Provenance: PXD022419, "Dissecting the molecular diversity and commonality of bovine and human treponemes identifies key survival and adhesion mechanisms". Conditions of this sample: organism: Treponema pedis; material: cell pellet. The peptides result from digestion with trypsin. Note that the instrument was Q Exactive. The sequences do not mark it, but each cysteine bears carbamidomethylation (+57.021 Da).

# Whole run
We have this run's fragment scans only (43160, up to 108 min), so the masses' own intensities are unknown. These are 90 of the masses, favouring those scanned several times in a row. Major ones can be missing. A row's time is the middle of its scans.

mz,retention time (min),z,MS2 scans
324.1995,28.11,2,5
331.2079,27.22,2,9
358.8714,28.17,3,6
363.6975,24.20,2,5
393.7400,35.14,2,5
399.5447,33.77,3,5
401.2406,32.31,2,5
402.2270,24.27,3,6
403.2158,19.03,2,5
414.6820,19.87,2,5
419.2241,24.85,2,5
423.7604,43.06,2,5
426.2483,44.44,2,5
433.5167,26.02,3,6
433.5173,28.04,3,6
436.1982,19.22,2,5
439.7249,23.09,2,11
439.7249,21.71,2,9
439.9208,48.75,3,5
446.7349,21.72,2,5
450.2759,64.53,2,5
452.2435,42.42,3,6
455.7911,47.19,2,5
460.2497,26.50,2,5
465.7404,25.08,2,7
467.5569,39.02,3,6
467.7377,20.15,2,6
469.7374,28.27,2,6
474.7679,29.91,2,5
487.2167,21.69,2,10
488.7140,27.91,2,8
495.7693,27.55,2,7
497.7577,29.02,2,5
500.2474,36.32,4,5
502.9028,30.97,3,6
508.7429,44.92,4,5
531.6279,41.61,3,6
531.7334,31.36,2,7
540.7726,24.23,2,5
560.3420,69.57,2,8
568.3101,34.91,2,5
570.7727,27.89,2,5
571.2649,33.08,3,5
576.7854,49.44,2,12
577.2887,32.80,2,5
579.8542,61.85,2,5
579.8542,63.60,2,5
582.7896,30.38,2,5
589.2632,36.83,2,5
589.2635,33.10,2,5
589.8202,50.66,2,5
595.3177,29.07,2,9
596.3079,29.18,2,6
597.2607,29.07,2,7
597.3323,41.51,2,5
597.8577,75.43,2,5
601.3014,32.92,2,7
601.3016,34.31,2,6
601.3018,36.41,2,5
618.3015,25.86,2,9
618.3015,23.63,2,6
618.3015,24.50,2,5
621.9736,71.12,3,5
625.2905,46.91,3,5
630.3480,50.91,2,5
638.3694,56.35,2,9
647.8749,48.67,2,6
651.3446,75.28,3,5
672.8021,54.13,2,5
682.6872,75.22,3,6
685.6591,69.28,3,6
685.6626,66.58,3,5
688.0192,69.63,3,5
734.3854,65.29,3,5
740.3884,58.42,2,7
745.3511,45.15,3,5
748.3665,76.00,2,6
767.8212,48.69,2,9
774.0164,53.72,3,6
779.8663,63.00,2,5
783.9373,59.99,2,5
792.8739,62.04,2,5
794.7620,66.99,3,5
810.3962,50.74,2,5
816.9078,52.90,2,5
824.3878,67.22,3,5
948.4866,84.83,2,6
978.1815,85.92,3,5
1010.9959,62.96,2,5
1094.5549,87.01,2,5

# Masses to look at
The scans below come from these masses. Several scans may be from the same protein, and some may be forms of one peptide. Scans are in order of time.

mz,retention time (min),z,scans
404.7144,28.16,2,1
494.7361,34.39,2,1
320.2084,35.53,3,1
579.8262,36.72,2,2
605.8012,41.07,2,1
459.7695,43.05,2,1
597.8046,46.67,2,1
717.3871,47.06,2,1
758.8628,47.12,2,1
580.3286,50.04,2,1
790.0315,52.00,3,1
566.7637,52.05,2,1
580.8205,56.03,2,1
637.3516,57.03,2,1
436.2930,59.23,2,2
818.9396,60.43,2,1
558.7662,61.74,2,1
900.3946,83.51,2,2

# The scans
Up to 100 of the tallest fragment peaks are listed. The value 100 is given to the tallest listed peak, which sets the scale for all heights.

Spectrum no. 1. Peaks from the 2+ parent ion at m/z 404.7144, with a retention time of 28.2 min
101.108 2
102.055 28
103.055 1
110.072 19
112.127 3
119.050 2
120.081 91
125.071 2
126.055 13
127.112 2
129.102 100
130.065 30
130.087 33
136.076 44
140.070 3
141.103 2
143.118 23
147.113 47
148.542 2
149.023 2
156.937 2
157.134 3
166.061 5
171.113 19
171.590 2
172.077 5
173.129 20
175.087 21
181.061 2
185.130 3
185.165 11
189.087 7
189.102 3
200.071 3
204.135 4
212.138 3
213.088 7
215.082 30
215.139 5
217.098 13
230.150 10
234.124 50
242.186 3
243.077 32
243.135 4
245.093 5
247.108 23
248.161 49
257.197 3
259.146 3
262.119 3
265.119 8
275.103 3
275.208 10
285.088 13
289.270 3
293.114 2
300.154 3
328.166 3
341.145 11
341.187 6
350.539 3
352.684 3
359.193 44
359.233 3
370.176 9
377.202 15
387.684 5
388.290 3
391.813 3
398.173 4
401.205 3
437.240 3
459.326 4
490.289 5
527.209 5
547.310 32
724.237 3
Interpretation: NFGIETK, probability 0.95
From: ABC transporter ATP-binding protein (TPE_0536, S5ZKD2, Treponema pedis)
Annotation: y1+ (147.113); y2+ (248.161); y3+ (377.202); y4+ (490.289); y5+ (547.310); b2+ (262.119); y1-H2O+ (129.102); y1-NH3+ (130.087); y2-H2O+ (230.150); y3-H2O+ (359.193); b2-NH3+ (245.093); a2+ (234.124); GIE internal (300.154); GIET internal (401.205); immonium K (101.108); immonium E (102.055); immonium F (120.081)

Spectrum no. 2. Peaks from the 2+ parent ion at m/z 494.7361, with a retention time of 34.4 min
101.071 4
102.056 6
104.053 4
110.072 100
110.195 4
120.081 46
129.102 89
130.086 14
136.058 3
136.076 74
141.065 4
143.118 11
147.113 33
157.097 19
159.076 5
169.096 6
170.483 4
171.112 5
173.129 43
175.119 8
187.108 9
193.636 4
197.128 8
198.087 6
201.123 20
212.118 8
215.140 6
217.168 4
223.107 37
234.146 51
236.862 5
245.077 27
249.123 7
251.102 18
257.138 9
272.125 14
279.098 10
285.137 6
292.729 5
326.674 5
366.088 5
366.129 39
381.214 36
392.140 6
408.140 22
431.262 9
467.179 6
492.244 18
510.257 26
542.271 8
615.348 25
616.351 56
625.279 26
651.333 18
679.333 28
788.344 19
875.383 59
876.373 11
Interpretation: ISYDEFSK, probability 0.99
From: adenosylhomocysteine nucleosidase (TPE_0492, S5ZY84, Treponema pedis)
Annotation: y1+ (147.113); y2+ (234.146); y3+ (381.214); y4+ (510.257); y5+ (625.279); y6+ (788.344); y7+ (875.383); b2+ (201.123); y1-H2O+ (129.102); y1-NH3+ (130.086); y4-H2O+ (492.244); a2+ (173.129); SY-CO internal (223.107); DE internal (245.077); SY internal (251.102); YD internal (279.098); SYD internal (366.129); YDE internal (408.140); immonium E (102.056); immonium F (120.081); immonium Y (136.076)

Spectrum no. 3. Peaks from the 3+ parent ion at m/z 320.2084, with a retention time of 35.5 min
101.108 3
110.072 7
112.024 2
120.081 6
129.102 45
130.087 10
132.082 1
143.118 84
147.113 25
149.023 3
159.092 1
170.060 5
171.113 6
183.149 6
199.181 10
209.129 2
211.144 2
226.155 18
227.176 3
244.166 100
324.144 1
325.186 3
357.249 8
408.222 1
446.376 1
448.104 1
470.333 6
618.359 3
Interpretation: not identified

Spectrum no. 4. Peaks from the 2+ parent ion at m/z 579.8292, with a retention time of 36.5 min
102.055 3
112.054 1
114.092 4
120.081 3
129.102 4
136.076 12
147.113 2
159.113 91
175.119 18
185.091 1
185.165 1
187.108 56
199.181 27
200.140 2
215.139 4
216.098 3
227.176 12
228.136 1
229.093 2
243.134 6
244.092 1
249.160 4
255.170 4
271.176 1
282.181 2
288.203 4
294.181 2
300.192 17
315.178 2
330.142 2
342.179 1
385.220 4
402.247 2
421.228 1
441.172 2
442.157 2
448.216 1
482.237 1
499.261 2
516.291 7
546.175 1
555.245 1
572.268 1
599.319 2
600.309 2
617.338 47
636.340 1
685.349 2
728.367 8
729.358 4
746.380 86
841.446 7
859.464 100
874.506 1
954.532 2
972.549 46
Interpretation: SVILETNNLR, probability 0.99
From: ABC transporter ATP-binding protein (TPE_0536, S5ZKD2, Treponema pedis)
Annotation: y1+ (175.119); y2+ (288.203); y3+ (402.247); y4+ (516.291); y5+ (617.338); y6+ (746.380); y7+ (859.464); y8+ (972.549); b2+ (187.108); b3+ (300.192); y2-NH3+ (271.176); y3-NH3+ (385.220); y4-NH3+ (499.261); y5-NH3+ (600.309); y6-H2O+ (728.367); y6-NH3+ (729.358); y7-H2O++ (421.228); y8-H2O+ (954.532); b3-H2O+ (282.181); a2+ (159.113); IL-CO internal (199.181); NL-CO internal (200.140); LE-CO internal (215.139); TN internal (216.098); IL internal (227.176); NL internal (228.136); NN internal (229.093); LE internal (243.134); TNN internal (330.142); NNL internal (342.179); immonium E (102.055)

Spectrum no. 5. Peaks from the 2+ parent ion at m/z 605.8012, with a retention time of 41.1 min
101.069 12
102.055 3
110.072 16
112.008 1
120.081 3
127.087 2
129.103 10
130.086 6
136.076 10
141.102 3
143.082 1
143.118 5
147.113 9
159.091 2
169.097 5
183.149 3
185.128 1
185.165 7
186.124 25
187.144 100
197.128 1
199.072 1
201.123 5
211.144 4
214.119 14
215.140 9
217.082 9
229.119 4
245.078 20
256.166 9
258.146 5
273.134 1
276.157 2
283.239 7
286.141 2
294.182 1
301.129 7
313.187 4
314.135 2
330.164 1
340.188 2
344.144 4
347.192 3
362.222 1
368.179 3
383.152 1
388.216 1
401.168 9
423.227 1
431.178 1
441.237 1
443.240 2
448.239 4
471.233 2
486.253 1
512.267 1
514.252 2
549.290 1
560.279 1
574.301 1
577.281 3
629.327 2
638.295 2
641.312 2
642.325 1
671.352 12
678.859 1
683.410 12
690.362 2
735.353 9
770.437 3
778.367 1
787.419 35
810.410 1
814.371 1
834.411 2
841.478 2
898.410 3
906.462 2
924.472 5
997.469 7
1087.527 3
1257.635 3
Interpretation: NVVYPWM[+15.9949]SAK, probability 0.99
From: ABC transporter ATP-binding protein (TPE_0536, S5ZKD2, Treponema pedis)
Annotation: y1+ (147.113); y5+ (638.295); y6+ (735.353); y6++ (368.179); y7+ (898.410); y8+ (997.469); b2+ (214.119); b3+ (313.187); y1-H2O+ (129.103); y1-NH3+ (130.086); y2-NH3+ (201.123); y4-CH4SO+ (388.216); y5-CH4SO+ (574.301); y6-CH4SO+ (671.352); y7-CH4SO+ (834.411); a2+ (186.124); immonium Y (136.076); immonium W (159.091)
Likely also present: TIDEVGIYHPIETAEK, 3+, precursor 605.65. Ions: b2+ (215.140); y2+ (276.157); b3+ (330.164); y3+ (347.192); y4+ (448.239); y5+ (577.281); y7+ (787.419)

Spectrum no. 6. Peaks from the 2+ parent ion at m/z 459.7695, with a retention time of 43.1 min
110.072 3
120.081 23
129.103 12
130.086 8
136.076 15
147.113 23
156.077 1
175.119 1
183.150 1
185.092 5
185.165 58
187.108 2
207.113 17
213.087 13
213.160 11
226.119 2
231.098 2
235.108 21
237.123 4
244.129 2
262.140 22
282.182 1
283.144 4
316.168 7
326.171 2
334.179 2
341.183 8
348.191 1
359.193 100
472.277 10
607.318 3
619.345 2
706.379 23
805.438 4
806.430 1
Interpretation: IVSFLPDK, probability 0.99
From: ABC transporter ATP-binding protein (TPE_0536, S5ZKD2, Treponema pedis)
Annotation: y1+ (147.113); y2+ (262.140); y3+ (359.193); y4+ (472.277); y5+ (619.345); y6+ (706.379); b2+ (213.160); y1-H2O+ (129.103); y1-NH3+ (130.086); y2-H2O+ (244.129); y3-H2O+ (341.183); b3-H2O+ (282.182); a2+ (185.165); PD-CO internal (185.092); VS internal (187.108); SF-CO internal (207.113); PD internal (213.087); SF internal (235.108); VSF-H2O internal (316.168); LPD internal (326.171); VSF internal (334.179); SFL internal (348.191); immonium F (120.081)

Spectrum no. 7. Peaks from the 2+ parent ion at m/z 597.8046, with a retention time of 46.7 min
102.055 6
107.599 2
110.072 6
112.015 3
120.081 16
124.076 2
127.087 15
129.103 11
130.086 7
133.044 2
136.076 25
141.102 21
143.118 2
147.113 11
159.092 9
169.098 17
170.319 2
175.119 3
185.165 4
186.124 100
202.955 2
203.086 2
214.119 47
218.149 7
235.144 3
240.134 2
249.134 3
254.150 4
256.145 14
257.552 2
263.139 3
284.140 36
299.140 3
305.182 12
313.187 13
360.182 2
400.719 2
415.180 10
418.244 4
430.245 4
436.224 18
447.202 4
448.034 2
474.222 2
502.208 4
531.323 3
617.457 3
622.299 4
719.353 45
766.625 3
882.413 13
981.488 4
Compared with scan 5, the neutral mass is about 15.99 Da lighter. Recurring here: that scan's b2+, b3+ and y1+. Shifted by that mass, divided by the ion's charge: scan 5's y5+ to 622.299, y6+ to 719.353, y6++ to 360.182, y7+ to 882.413, y8+ to 981.488.
Interpretation: NVVYPWMSAK, probability 0.99
From: ABC transporter ATP-binding protein (TPE_0536, S5ZKD2, Treponema pedis)
Annotation: y1+ (147.113); y2+ (218.149); y3+ (305.182); y4+ (436.224); y5+ (622.299); y6+ (719.353); y6++ (360.182); y7+ (882.413); y8+ (981.488); b2+ (214.119); b3+ (313.187); y1-H2O+ (129.103); y1-NH3+ (130.086); a2+ (186.124); VY-CO internal (235.144); PW-CO internal (256.145); VY internal (263.139); PW internal (284.140); PWM internal (415.180); YPW internal (447.202); PWMS internal (502.208); immonium Y (136.076); immonium W (159.092)

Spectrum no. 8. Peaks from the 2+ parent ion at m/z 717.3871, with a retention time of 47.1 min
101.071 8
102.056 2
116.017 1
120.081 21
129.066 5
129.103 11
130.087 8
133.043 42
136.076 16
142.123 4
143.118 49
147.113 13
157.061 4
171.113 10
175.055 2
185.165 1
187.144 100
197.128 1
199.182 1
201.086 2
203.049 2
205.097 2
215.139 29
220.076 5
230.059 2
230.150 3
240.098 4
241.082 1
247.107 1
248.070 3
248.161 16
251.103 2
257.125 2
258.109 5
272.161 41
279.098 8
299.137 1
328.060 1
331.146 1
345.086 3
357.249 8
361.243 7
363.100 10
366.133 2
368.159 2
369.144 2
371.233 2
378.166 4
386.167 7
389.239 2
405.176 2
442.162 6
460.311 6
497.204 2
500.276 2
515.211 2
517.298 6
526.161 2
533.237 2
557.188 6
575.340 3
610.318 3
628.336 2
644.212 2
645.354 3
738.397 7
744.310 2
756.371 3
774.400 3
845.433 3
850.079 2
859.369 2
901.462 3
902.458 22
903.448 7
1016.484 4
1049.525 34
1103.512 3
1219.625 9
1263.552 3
Interpretation: TIGIFGAEQQEIK, probability 0.99
From: adenosylhomocysteine nucleosidase (TPE_0492, S5ZY84, Treponema pedis)
Annotation: y1+ (147.113); y3+ (389.239); y4+ (517.298); y5+ (645.354); y6+ (774.400); y7+ (845.433); y8+ (902.458); y9+ (1049.525); y11+ (1219.625); y11++ (610.318); b2+ (215.139); b3+ (272.161); y1-H2O+ (129.103); y1-NH3+ (130.087); y3-H2O+ (371.233); y4-NH3+ (500.276); y5-NH3+ (628.336); b2-H2O+ (197.128); a2+ (187.144); GA internal (129.066); AE internal (201.086); FG internal (205.097); EQ-H2O internal (240.098); QQ internal (257.125); EQ internal (258.109); EQQ-H2O internal (368.159); EQQ internal (386.167); FGAE internal (405.176); EQQE internal (515.211); immonium Q (101.071); immonium E (102.056); immonium F (120.081)
Likely also present: GICSDYYDVITK, 2+, precursor 717.34. Ions: b2+ (171.113); y2+ (248.161); b3+ (331.146); y3+ (361.243); y4+ (460.311); y5+ (575.340); y7+ (901.462); y10+ (1263.552)

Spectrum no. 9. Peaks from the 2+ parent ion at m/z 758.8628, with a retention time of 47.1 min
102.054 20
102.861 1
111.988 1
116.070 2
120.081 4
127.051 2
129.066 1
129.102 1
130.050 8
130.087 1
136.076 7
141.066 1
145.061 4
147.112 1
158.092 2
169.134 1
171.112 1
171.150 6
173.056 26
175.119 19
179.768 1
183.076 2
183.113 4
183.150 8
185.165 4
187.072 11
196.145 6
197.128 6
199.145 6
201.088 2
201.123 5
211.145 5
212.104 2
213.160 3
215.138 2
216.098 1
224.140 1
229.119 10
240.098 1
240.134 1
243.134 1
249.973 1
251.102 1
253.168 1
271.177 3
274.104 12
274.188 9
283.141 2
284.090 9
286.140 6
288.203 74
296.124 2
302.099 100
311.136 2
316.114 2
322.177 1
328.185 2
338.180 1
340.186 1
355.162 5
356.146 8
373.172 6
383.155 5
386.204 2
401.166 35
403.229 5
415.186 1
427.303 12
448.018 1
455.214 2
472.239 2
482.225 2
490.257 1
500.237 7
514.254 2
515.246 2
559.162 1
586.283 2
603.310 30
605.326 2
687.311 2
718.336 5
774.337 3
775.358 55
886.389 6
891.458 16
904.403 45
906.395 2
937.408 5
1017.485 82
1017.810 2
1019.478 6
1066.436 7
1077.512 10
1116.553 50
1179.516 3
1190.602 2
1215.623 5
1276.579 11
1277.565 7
Interpretation: DGEVVLEGDAEDLR, probability 0.99
From: ABC transporter ATP-binding protein (TPE_0536, S5ZKD2, Treponema pedis)
Annotation: y1+ (175.119); y2+ (288.203); y3+ (403.229); y5+ (603.310); y6+ (718.336); y7+ (775.358); y8+ (904.403); y9+ (1017.485); y10+ (1116.553); y11+ (1215.623); b2+ (173.056); b3+ (302.099); b4+ (401.166); b5+ (500.237); y1-NH3+ (158.092); y2-NH3+ (271.177); y3-NH3+ (386.204); y4-NH3+ (515.246); y5-NH3+ (586.283); y8-H2O+ (886.389); b3-H2O+ (284.090); b4-H2O+ (383.155); b5-H2O+ (482.225); a2+ (145.061); a3+ (274.104); a4+ (373.172); a5+ (472.239); VV-CO internal (171.150); AE-H2O internal (183.076); VL-CO internal (185.165); GE internal (187.072); VV internal (199.145); AE internal (201.088); EV-CO internal (201.123); VL internal (213.160); LE-CO internal (215.138); EV internal (229.119); LE internal (243.134); GEV internal (286.140); DAE internal (316.114); EVV internal (328.185); LEGD internal (415.186); immonium E (102.054)

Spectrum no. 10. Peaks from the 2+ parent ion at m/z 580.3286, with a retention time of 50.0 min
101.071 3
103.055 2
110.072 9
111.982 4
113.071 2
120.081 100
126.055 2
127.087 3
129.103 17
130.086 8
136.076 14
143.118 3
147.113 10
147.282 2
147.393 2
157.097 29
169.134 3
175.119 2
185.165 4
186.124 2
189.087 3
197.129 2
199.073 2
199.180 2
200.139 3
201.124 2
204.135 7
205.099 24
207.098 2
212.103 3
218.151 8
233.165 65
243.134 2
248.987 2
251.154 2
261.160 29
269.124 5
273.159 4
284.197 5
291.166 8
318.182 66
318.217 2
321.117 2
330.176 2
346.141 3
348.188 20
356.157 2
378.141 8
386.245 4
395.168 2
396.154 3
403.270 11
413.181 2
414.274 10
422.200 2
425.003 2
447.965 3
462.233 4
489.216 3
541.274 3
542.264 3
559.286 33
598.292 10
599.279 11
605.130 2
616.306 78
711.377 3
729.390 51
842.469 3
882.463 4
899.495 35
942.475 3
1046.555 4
Interpretation: IFGLLGPNGSGK, probability 0.99
From: ABC transporter ATP-binding protein (TPE_0536, S5ZKD2, Treponema pedis)
Annotation: y1+ (147.113); y2+ (204.135); y3+ (291.166); y4+ (348.188); y5+ (462.233); y6+ (559.286); y7+ (616.306); y8+ (729.390); y9+ (842.469); y10+ (899.495); y11+ (1046.555); b2+ (261.160); b3+ (318.182); y1-H2O+ (129.103); y1-NH3+ (130.086); y2-H2O+ (186.124); y3-H2O+ (273.159); y4-H2O+ (330.176); y6-H2O+ (541.274); y6-NH3+ (542.264); y7-H2O+ (598.292); y7-NH3+ (599.279); y8-H2O+ (711.377); y10-NH3+ (882.463); a2+ (233.165); FG internal (205.099); PN internal (212.103); GPN internal (269.124); GLL internal (284.197); PNGS internal (356.157); PNGSG internal (413.181); immonium F (120.081)

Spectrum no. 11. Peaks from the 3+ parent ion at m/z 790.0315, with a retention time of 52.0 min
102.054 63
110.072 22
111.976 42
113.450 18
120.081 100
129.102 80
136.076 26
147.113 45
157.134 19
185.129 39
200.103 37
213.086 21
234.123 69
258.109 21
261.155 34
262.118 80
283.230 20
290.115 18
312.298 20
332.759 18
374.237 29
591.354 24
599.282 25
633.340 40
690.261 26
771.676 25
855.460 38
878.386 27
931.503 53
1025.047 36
Interpretation: NFSPACTEMEGAAAAQVCVLNK, probability 0.90
From: adenosylhomocysteine nucleosidase (TPE_0492, S5ZY84, Treponema pedis)
Annotation: y1+ (147.113); y2+ (261.155); y3+ (374.237); y5+ (633.340); y8+ (931.503); b2+ (262.118); y1-H2O+ (129.102); a2+ (234.123); AQ internal (200.103); EGA internal (258.109); PACTEM internal (690.261); immonium E (102.054); immonium F (120.081)

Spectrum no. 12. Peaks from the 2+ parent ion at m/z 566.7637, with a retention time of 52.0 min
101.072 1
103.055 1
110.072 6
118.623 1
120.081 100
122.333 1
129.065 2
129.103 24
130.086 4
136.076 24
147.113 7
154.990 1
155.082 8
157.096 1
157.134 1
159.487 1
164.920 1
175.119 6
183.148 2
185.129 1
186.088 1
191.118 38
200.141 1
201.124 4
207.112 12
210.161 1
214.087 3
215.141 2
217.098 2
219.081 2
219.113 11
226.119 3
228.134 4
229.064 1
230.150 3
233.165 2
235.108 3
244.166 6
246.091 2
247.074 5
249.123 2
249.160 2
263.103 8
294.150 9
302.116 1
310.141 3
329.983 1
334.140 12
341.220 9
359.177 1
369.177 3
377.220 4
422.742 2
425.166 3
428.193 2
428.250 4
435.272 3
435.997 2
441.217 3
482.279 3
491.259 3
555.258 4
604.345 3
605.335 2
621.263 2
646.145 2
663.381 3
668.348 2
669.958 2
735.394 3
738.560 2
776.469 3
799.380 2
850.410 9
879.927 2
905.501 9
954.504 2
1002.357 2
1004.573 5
Interpretation: AFDMLNFM[+15.9949]K, probability 0.99
From: ABC transporter ATP-binding protein (TPE_0536, S5ZKD2, Treponema pedis)
Annotation: y1+ (147.113); y2+ (294.150); y3+ (441.217); y4+ (555.258); y5+ (668.348); y6+ (799.380); b2+ (219.113); b3+ (334.140); y1-H2O+ (129.103); y1-NH3+ (130.086); y2-CH4SO+ (230.150); y3-CH4SO+ (377.220); y4-CH4SO+ (491.259); y5-CH4SO+ (604.345); y7-CH4SO+ (850.410); a2+ (191.118); LN-CO internal (200.141); DM-CO internal (219.081); LN internal (228.134); FD-CO internal (235.108); DM internal (247.074); FD internal (263.103); MLN internal (359.177); immonium F (120.081)
Likely also present: KVEIIDFLR, 2+, precursor 566.84. Ions: y1+ (175.119); y3+ (435.272); y5+ (663.381); y6+ (776.469); y8+ (1004.573)

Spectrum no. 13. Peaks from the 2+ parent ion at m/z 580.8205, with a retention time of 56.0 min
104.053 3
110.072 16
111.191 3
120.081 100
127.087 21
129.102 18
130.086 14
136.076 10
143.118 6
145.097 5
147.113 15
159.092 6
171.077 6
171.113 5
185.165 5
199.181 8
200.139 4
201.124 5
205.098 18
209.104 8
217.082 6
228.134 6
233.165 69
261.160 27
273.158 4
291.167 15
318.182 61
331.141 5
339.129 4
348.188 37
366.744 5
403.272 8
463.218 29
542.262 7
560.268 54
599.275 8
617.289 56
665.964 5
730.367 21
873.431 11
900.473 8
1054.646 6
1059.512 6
Against scan 10, this peptide measures about 0.98 Da heavier. The peaks in common include that scan's b2+, b3+, y1+, y3+ and y4+. Shifted by that mass: that scan's y5+ to 463.218, y6+ to 560.268, y7+ to 617.289, y8+ to 730.367, y10+ to 900.473.
Interpretation: IFGLLGPN[+0.9840]GSGK, probability 0.99
From: ABC transporter ATP-binding protein (TPE_0536, S5ZKD2, Treponema pedis)
Annotation: y1+ (147.113); y3+ (291.167); y4+ (348.188); y5+ (463.218); y6+ (560.268); y7+ (617.289); y8+ (730.367); y10+ (900.473); b2+ (261.160); b3+ (318.182); y1-H2O+ (129.102); y1-NH3+ (130.086); y3-H2O+ (273.158); y6-H2O+ (542.262); y7-H2O+ (599.275); a2+ (233.165); GL-CO internal (143.118); GL internal (171.113); FG internal (205.098); immonium F (120.081)

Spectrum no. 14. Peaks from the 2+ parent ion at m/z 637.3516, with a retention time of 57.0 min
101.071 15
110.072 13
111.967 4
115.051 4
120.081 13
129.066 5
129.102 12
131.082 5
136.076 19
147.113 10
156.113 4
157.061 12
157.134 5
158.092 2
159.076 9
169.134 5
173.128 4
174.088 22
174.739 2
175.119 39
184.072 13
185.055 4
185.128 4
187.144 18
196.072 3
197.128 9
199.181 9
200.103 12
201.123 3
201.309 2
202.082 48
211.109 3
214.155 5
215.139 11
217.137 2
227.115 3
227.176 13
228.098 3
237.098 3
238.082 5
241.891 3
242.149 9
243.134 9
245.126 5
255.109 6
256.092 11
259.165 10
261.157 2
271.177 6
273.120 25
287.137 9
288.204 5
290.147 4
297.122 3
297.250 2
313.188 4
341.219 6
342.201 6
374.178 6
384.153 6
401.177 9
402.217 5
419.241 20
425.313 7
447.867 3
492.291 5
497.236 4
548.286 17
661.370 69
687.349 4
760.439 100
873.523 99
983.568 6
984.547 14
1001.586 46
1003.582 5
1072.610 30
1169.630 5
Interpretation: NSAQLVLEMIR, probability 0.99
From: adenosylhomocysteine nucleosidase (TPE_0492, S5ZY84, Treponema pedis)
Annotation: y1+ (175.119); y2+ (288.204); y3+ (419.241); y4+ (548.286); y5+ (661.370); y6+ (760.439); y7+ (873.523); y8+ (1001.586); y9+ (1072.610); b2+ (202.082); b3+ (273.120); b4+ (401.177); y1-NH3+ (158.092); y2-NH3+ (271.177); y3-NH3+ (402.217); y8-H2O+ (983.568); y8-NH3+ (984.547); y8-H2O++ (492.291); b2-H2O+ (184.072); b2-NH3+ (185.055); b3-H2O+ (255.109); b3-NH3+ (256.092); b4-NH3+ (384.153); b5-NH3+ (497.236); a2+ (174.088); a3+ (245.126); SA-CO internal (131.082); SA internal (159.076); AQ internal (200.103); QL-CO internal (214.155); LE-CO internal (215.139); QL internal (242.149); LE internal (243.134); SAQ internal (287.137); AQL internal (313.188); QLV internal (341.219); VLE internal (342.201); LEM internal (374.178); immonium Q (101.071)

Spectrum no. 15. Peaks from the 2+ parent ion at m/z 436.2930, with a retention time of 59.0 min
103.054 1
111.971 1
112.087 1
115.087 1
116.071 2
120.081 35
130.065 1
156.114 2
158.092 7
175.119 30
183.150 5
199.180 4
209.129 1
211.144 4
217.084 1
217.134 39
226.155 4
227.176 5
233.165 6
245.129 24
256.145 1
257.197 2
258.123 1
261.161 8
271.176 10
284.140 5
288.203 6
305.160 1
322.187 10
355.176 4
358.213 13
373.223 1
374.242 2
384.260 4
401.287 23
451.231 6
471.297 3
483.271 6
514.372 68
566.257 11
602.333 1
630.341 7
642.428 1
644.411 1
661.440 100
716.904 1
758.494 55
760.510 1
Interpretation: IPFLILR, probability 0.95
From: adenosylhomocysteine nucleosidase (TPE_0492, S5ZY84, Treponema pedis)
Annotation: y1+ (175.119); y2+ (288.203); y3+ (401.287); y4+ (514.372); y5+ (661.440); y6+ (758.494); b2+ (211.144); b3+ (358.213); b4+ (471.297); y1-NH3+ (158.092); y2-NH3+ (271.176); y3-NH3+ (384.260); y5-NH3+ (644.411); a2+ (183.150); LI-CO internal (199.180); PF-CO internal (217.134); LI internal (227.176); FL-CO internal (233.165); PF internal (245.129); FL internal (261.161); FLI internal (374.242); immonium R-NH3 (112.087); immonium F (120.081)
Likely also present: KPWAFLDEFR, 3+, precursor 436.90. Ions: b2+ (226.155); y2+ (322.187); y3+ (451.231); b4+ (483.271); y4+ (566.257); b5+ (630.341)

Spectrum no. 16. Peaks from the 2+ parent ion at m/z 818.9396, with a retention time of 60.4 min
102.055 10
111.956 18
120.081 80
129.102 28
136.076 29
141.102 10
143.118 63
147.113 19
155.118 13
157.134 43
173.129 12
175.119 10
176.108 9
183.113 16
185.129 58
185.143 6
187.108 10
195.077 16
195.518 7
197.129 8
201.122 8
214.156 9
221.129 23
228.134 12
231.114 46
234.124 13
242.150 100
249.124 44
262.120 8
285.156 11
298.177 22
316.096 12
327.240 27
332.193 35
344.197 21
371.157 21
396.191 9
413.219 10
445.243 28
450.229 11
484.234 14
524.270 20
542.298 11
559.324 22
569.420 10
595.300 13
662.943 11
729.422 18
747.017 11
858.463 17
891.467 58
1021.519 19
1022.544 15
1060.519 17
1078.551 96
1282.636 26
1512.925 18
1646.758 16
Interpretation: IAGINFYEGIINGQK, probability 0.99
From: adenosylhomocysteine nucleosidase (TPE_0492, S5ZY84, Treponema pedis)
Annotation: y1+ (147.113); y3+ (332.193); y5+ (559.324); y7+ (729.422); y8+ (858.463); y9+ (1021.519); y11+ (1282.636); b2+ (185.129); b3+ (242.150); b10+ (1078.551); y1-H2O+ (129.102); y5-NH3+ (542.298); a2+ (157.134); a3+ (214.156); IN internal (228.134); NF-CO internal (234.124); NF internal (262.120); GIN internal (285.156); immonium E (102.055); immonium F (120.081); immonium Y (136.076)

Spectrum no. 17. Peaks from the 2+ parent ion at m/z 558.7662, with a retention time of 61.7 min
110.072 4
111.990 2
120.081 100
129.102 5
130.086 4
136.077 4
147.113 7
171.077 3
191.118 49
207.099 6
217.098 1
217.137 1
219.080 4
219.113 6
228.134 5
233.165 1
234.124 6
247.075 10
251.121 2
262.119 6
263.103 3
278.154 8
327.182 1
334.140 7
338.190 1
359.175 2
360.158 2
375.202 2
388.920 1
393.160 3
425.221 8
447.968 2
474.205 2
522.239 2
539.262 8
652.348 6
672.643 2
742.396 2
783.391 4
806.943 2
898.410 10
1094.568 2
Against scan 12, this peptide measures about 15.99 Da lighter. Shared peaks include that scan's b2+, b3+ and y1+. Shifted by that mass: scan 12's y2+ to 278.154, y3+ to 425.221, y4+ to 539.262, y5+ to 652.348, y6+ to 783.391.
Interpretation: AFDMLNFMK, probability 0.99
From: ABC transporter ATP-binding protein (TPE_0536, S5ZKD2, Treponema pedis)
Annotation: y1+ (147.113); y2+ (278.154); y3+ (425.221); y4+ (539.262); y5+ (652.348); y6+ (783.391); y7+ (898.410); b2+ (219.113); b3+ (334.140); y1-H2O+ (129.102); y1-NH3+ (130.086); y4-NH3+ (522.239); a2+ (191.118); DM-CO internal (219.080); LN internal (228.134); NF-CO internal (234.124); DM internal (247.075); NF internal (262.119); FD internal (263.103); MLN internal (359.175); DML internal (360.158); LNF internal (375.202); NFM internal (393.160); DMLN internal (474.205); immonium F (120.081)

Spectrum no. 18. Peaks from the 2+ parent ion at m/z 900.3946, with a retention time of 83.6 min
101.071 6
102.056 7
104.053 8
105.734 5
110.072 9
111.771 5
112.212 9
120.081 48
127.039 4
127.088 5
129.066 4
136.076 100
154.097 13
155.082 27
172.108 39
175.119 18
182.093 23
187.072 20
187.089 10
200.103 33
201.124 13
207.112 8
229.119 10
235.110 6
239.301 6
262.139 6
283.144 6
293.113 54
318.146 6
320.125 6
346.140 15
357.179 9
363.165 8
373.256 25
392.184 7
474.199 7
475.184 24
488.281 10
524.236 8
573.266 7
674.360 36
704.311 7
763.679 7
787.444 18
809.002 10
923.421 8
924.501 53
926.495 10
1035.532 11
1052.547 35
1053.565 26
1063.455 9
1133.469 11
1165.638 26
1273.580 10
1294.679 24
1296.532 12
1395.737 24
Interpretation: DAIGFYADFFEDFDK, probability 0.75; alternatively something else, probability 0.25
From: ABC transporter ATP-binding protein (TPE_0536, S5ZKD2, Treponema pedis), if the peptide is right
Annotation: y2+ (262.139); y4+ (524.236); y9+ (1133.469); y10+ (1296.532); b2+ (187.072); b4+ (357.179); y3-NH3+ (392.184); immonium E (102.056); immonium F (120.081); immonium Y (136.076)
Likely also present: QAYEVMMSSFETEIQHLWDVVR, 3+, precursor 900.09. Ions: y1+ (175.119); b2+ (200.103); b3+ (363.165); y3+ (373.256); y4+ (488.281); y5+ (674.360); y6+ (787.444); y7+ (924.501); y11+ (1395.737)

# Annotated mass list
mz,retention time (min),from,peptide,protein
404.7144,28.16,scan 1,NFGIETK,ABC transporter ATP-binding protein (S5ZKD2)
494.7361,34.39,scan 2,ISYDEFSK,adenosylhomocysteine nucleosidase (S5ZY84)
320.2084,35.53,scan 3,not assigned,-
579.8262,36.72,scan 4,SVILETNNLR,ABC transporter ATP-binding protein (S5ZKD2)
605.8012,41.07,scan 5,NVVYPWM[+15.9949]SAK,ABC transporter ATP-binding protein (S5ZKD2)
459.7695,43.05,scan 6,IVSFLPDK,ABC transporter ATP-binding protein (S5ZKD2)
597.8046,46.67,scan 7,NVVYPWMSAK,ABC transporter ATP-binding protein (S5ZKD2)
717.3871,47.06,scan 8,TIGIFGAEQQEIK,adenosylhomocysteine nucleosidase (S5ZY84)
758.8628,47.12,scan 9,DGEVVLEGDAEDLR,ABC transporter ATP-binding protein (S5ZKD2)
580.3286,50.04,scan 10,IFGLLGPNGSGK,ABC transporter ATP-binding protein (S5ZKD2)
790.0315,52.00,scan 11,NFSPACTEMEGAAAAQVCVLNK,adenosylhomocysteine nucleosidase (S5ZY84)
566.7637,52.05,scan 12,AFDMLNFM[+15.9949]K,ABC transporter ATP-binding protein (S5ZKD2)
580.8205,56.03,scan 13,IFGLLGPN[+0.9840]GSGK,ABC transporter ATP-binding protein (S5ZKD2)
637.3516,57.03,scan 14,NSAQLVLEMIR,adenosylhomocysteine nucleosidase (S5ZY84)
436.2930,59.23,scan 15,IPFLILR,adenosylhomocysteine nucleosidase (S5ZY84)
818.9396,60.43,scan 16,IAGINFYEGIINGQK,adenosylhomocysteine nucleosidase (S5ZY84)
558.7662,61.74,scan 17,AFDMLNFMK,ABC transporter ATP-binding protein (S5ZKD2)
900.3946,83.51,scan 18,DAIGFYADFFEDFDK (uncertain),"ABC transporter ATP-binding protein (S5ZKD2), if the peptide is right"

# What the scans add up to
- Scans 1, 4, 5, 6, 7, 9, 10, 12, 13 and 17: 7 peptides of ABC transporter ATP-binding protein (TPE_0536, S5ZKD2, Treponema pedis). These scans cover residues 2-11, 33-44, 68-74, 76-93, 111-119 and 203-216 of its 233 residues. Scan 18 may belong here too.
- Scans 2, 8, 11, 14, 15 and 16: 6 peptides of adenosylhomocysteine nucleosidase (TPE_0492, S5ZY84, Treponema pedis). These scans cover residues 6-18, 31-45, 176-204, 218-225 and 230-240 of its 242 residues.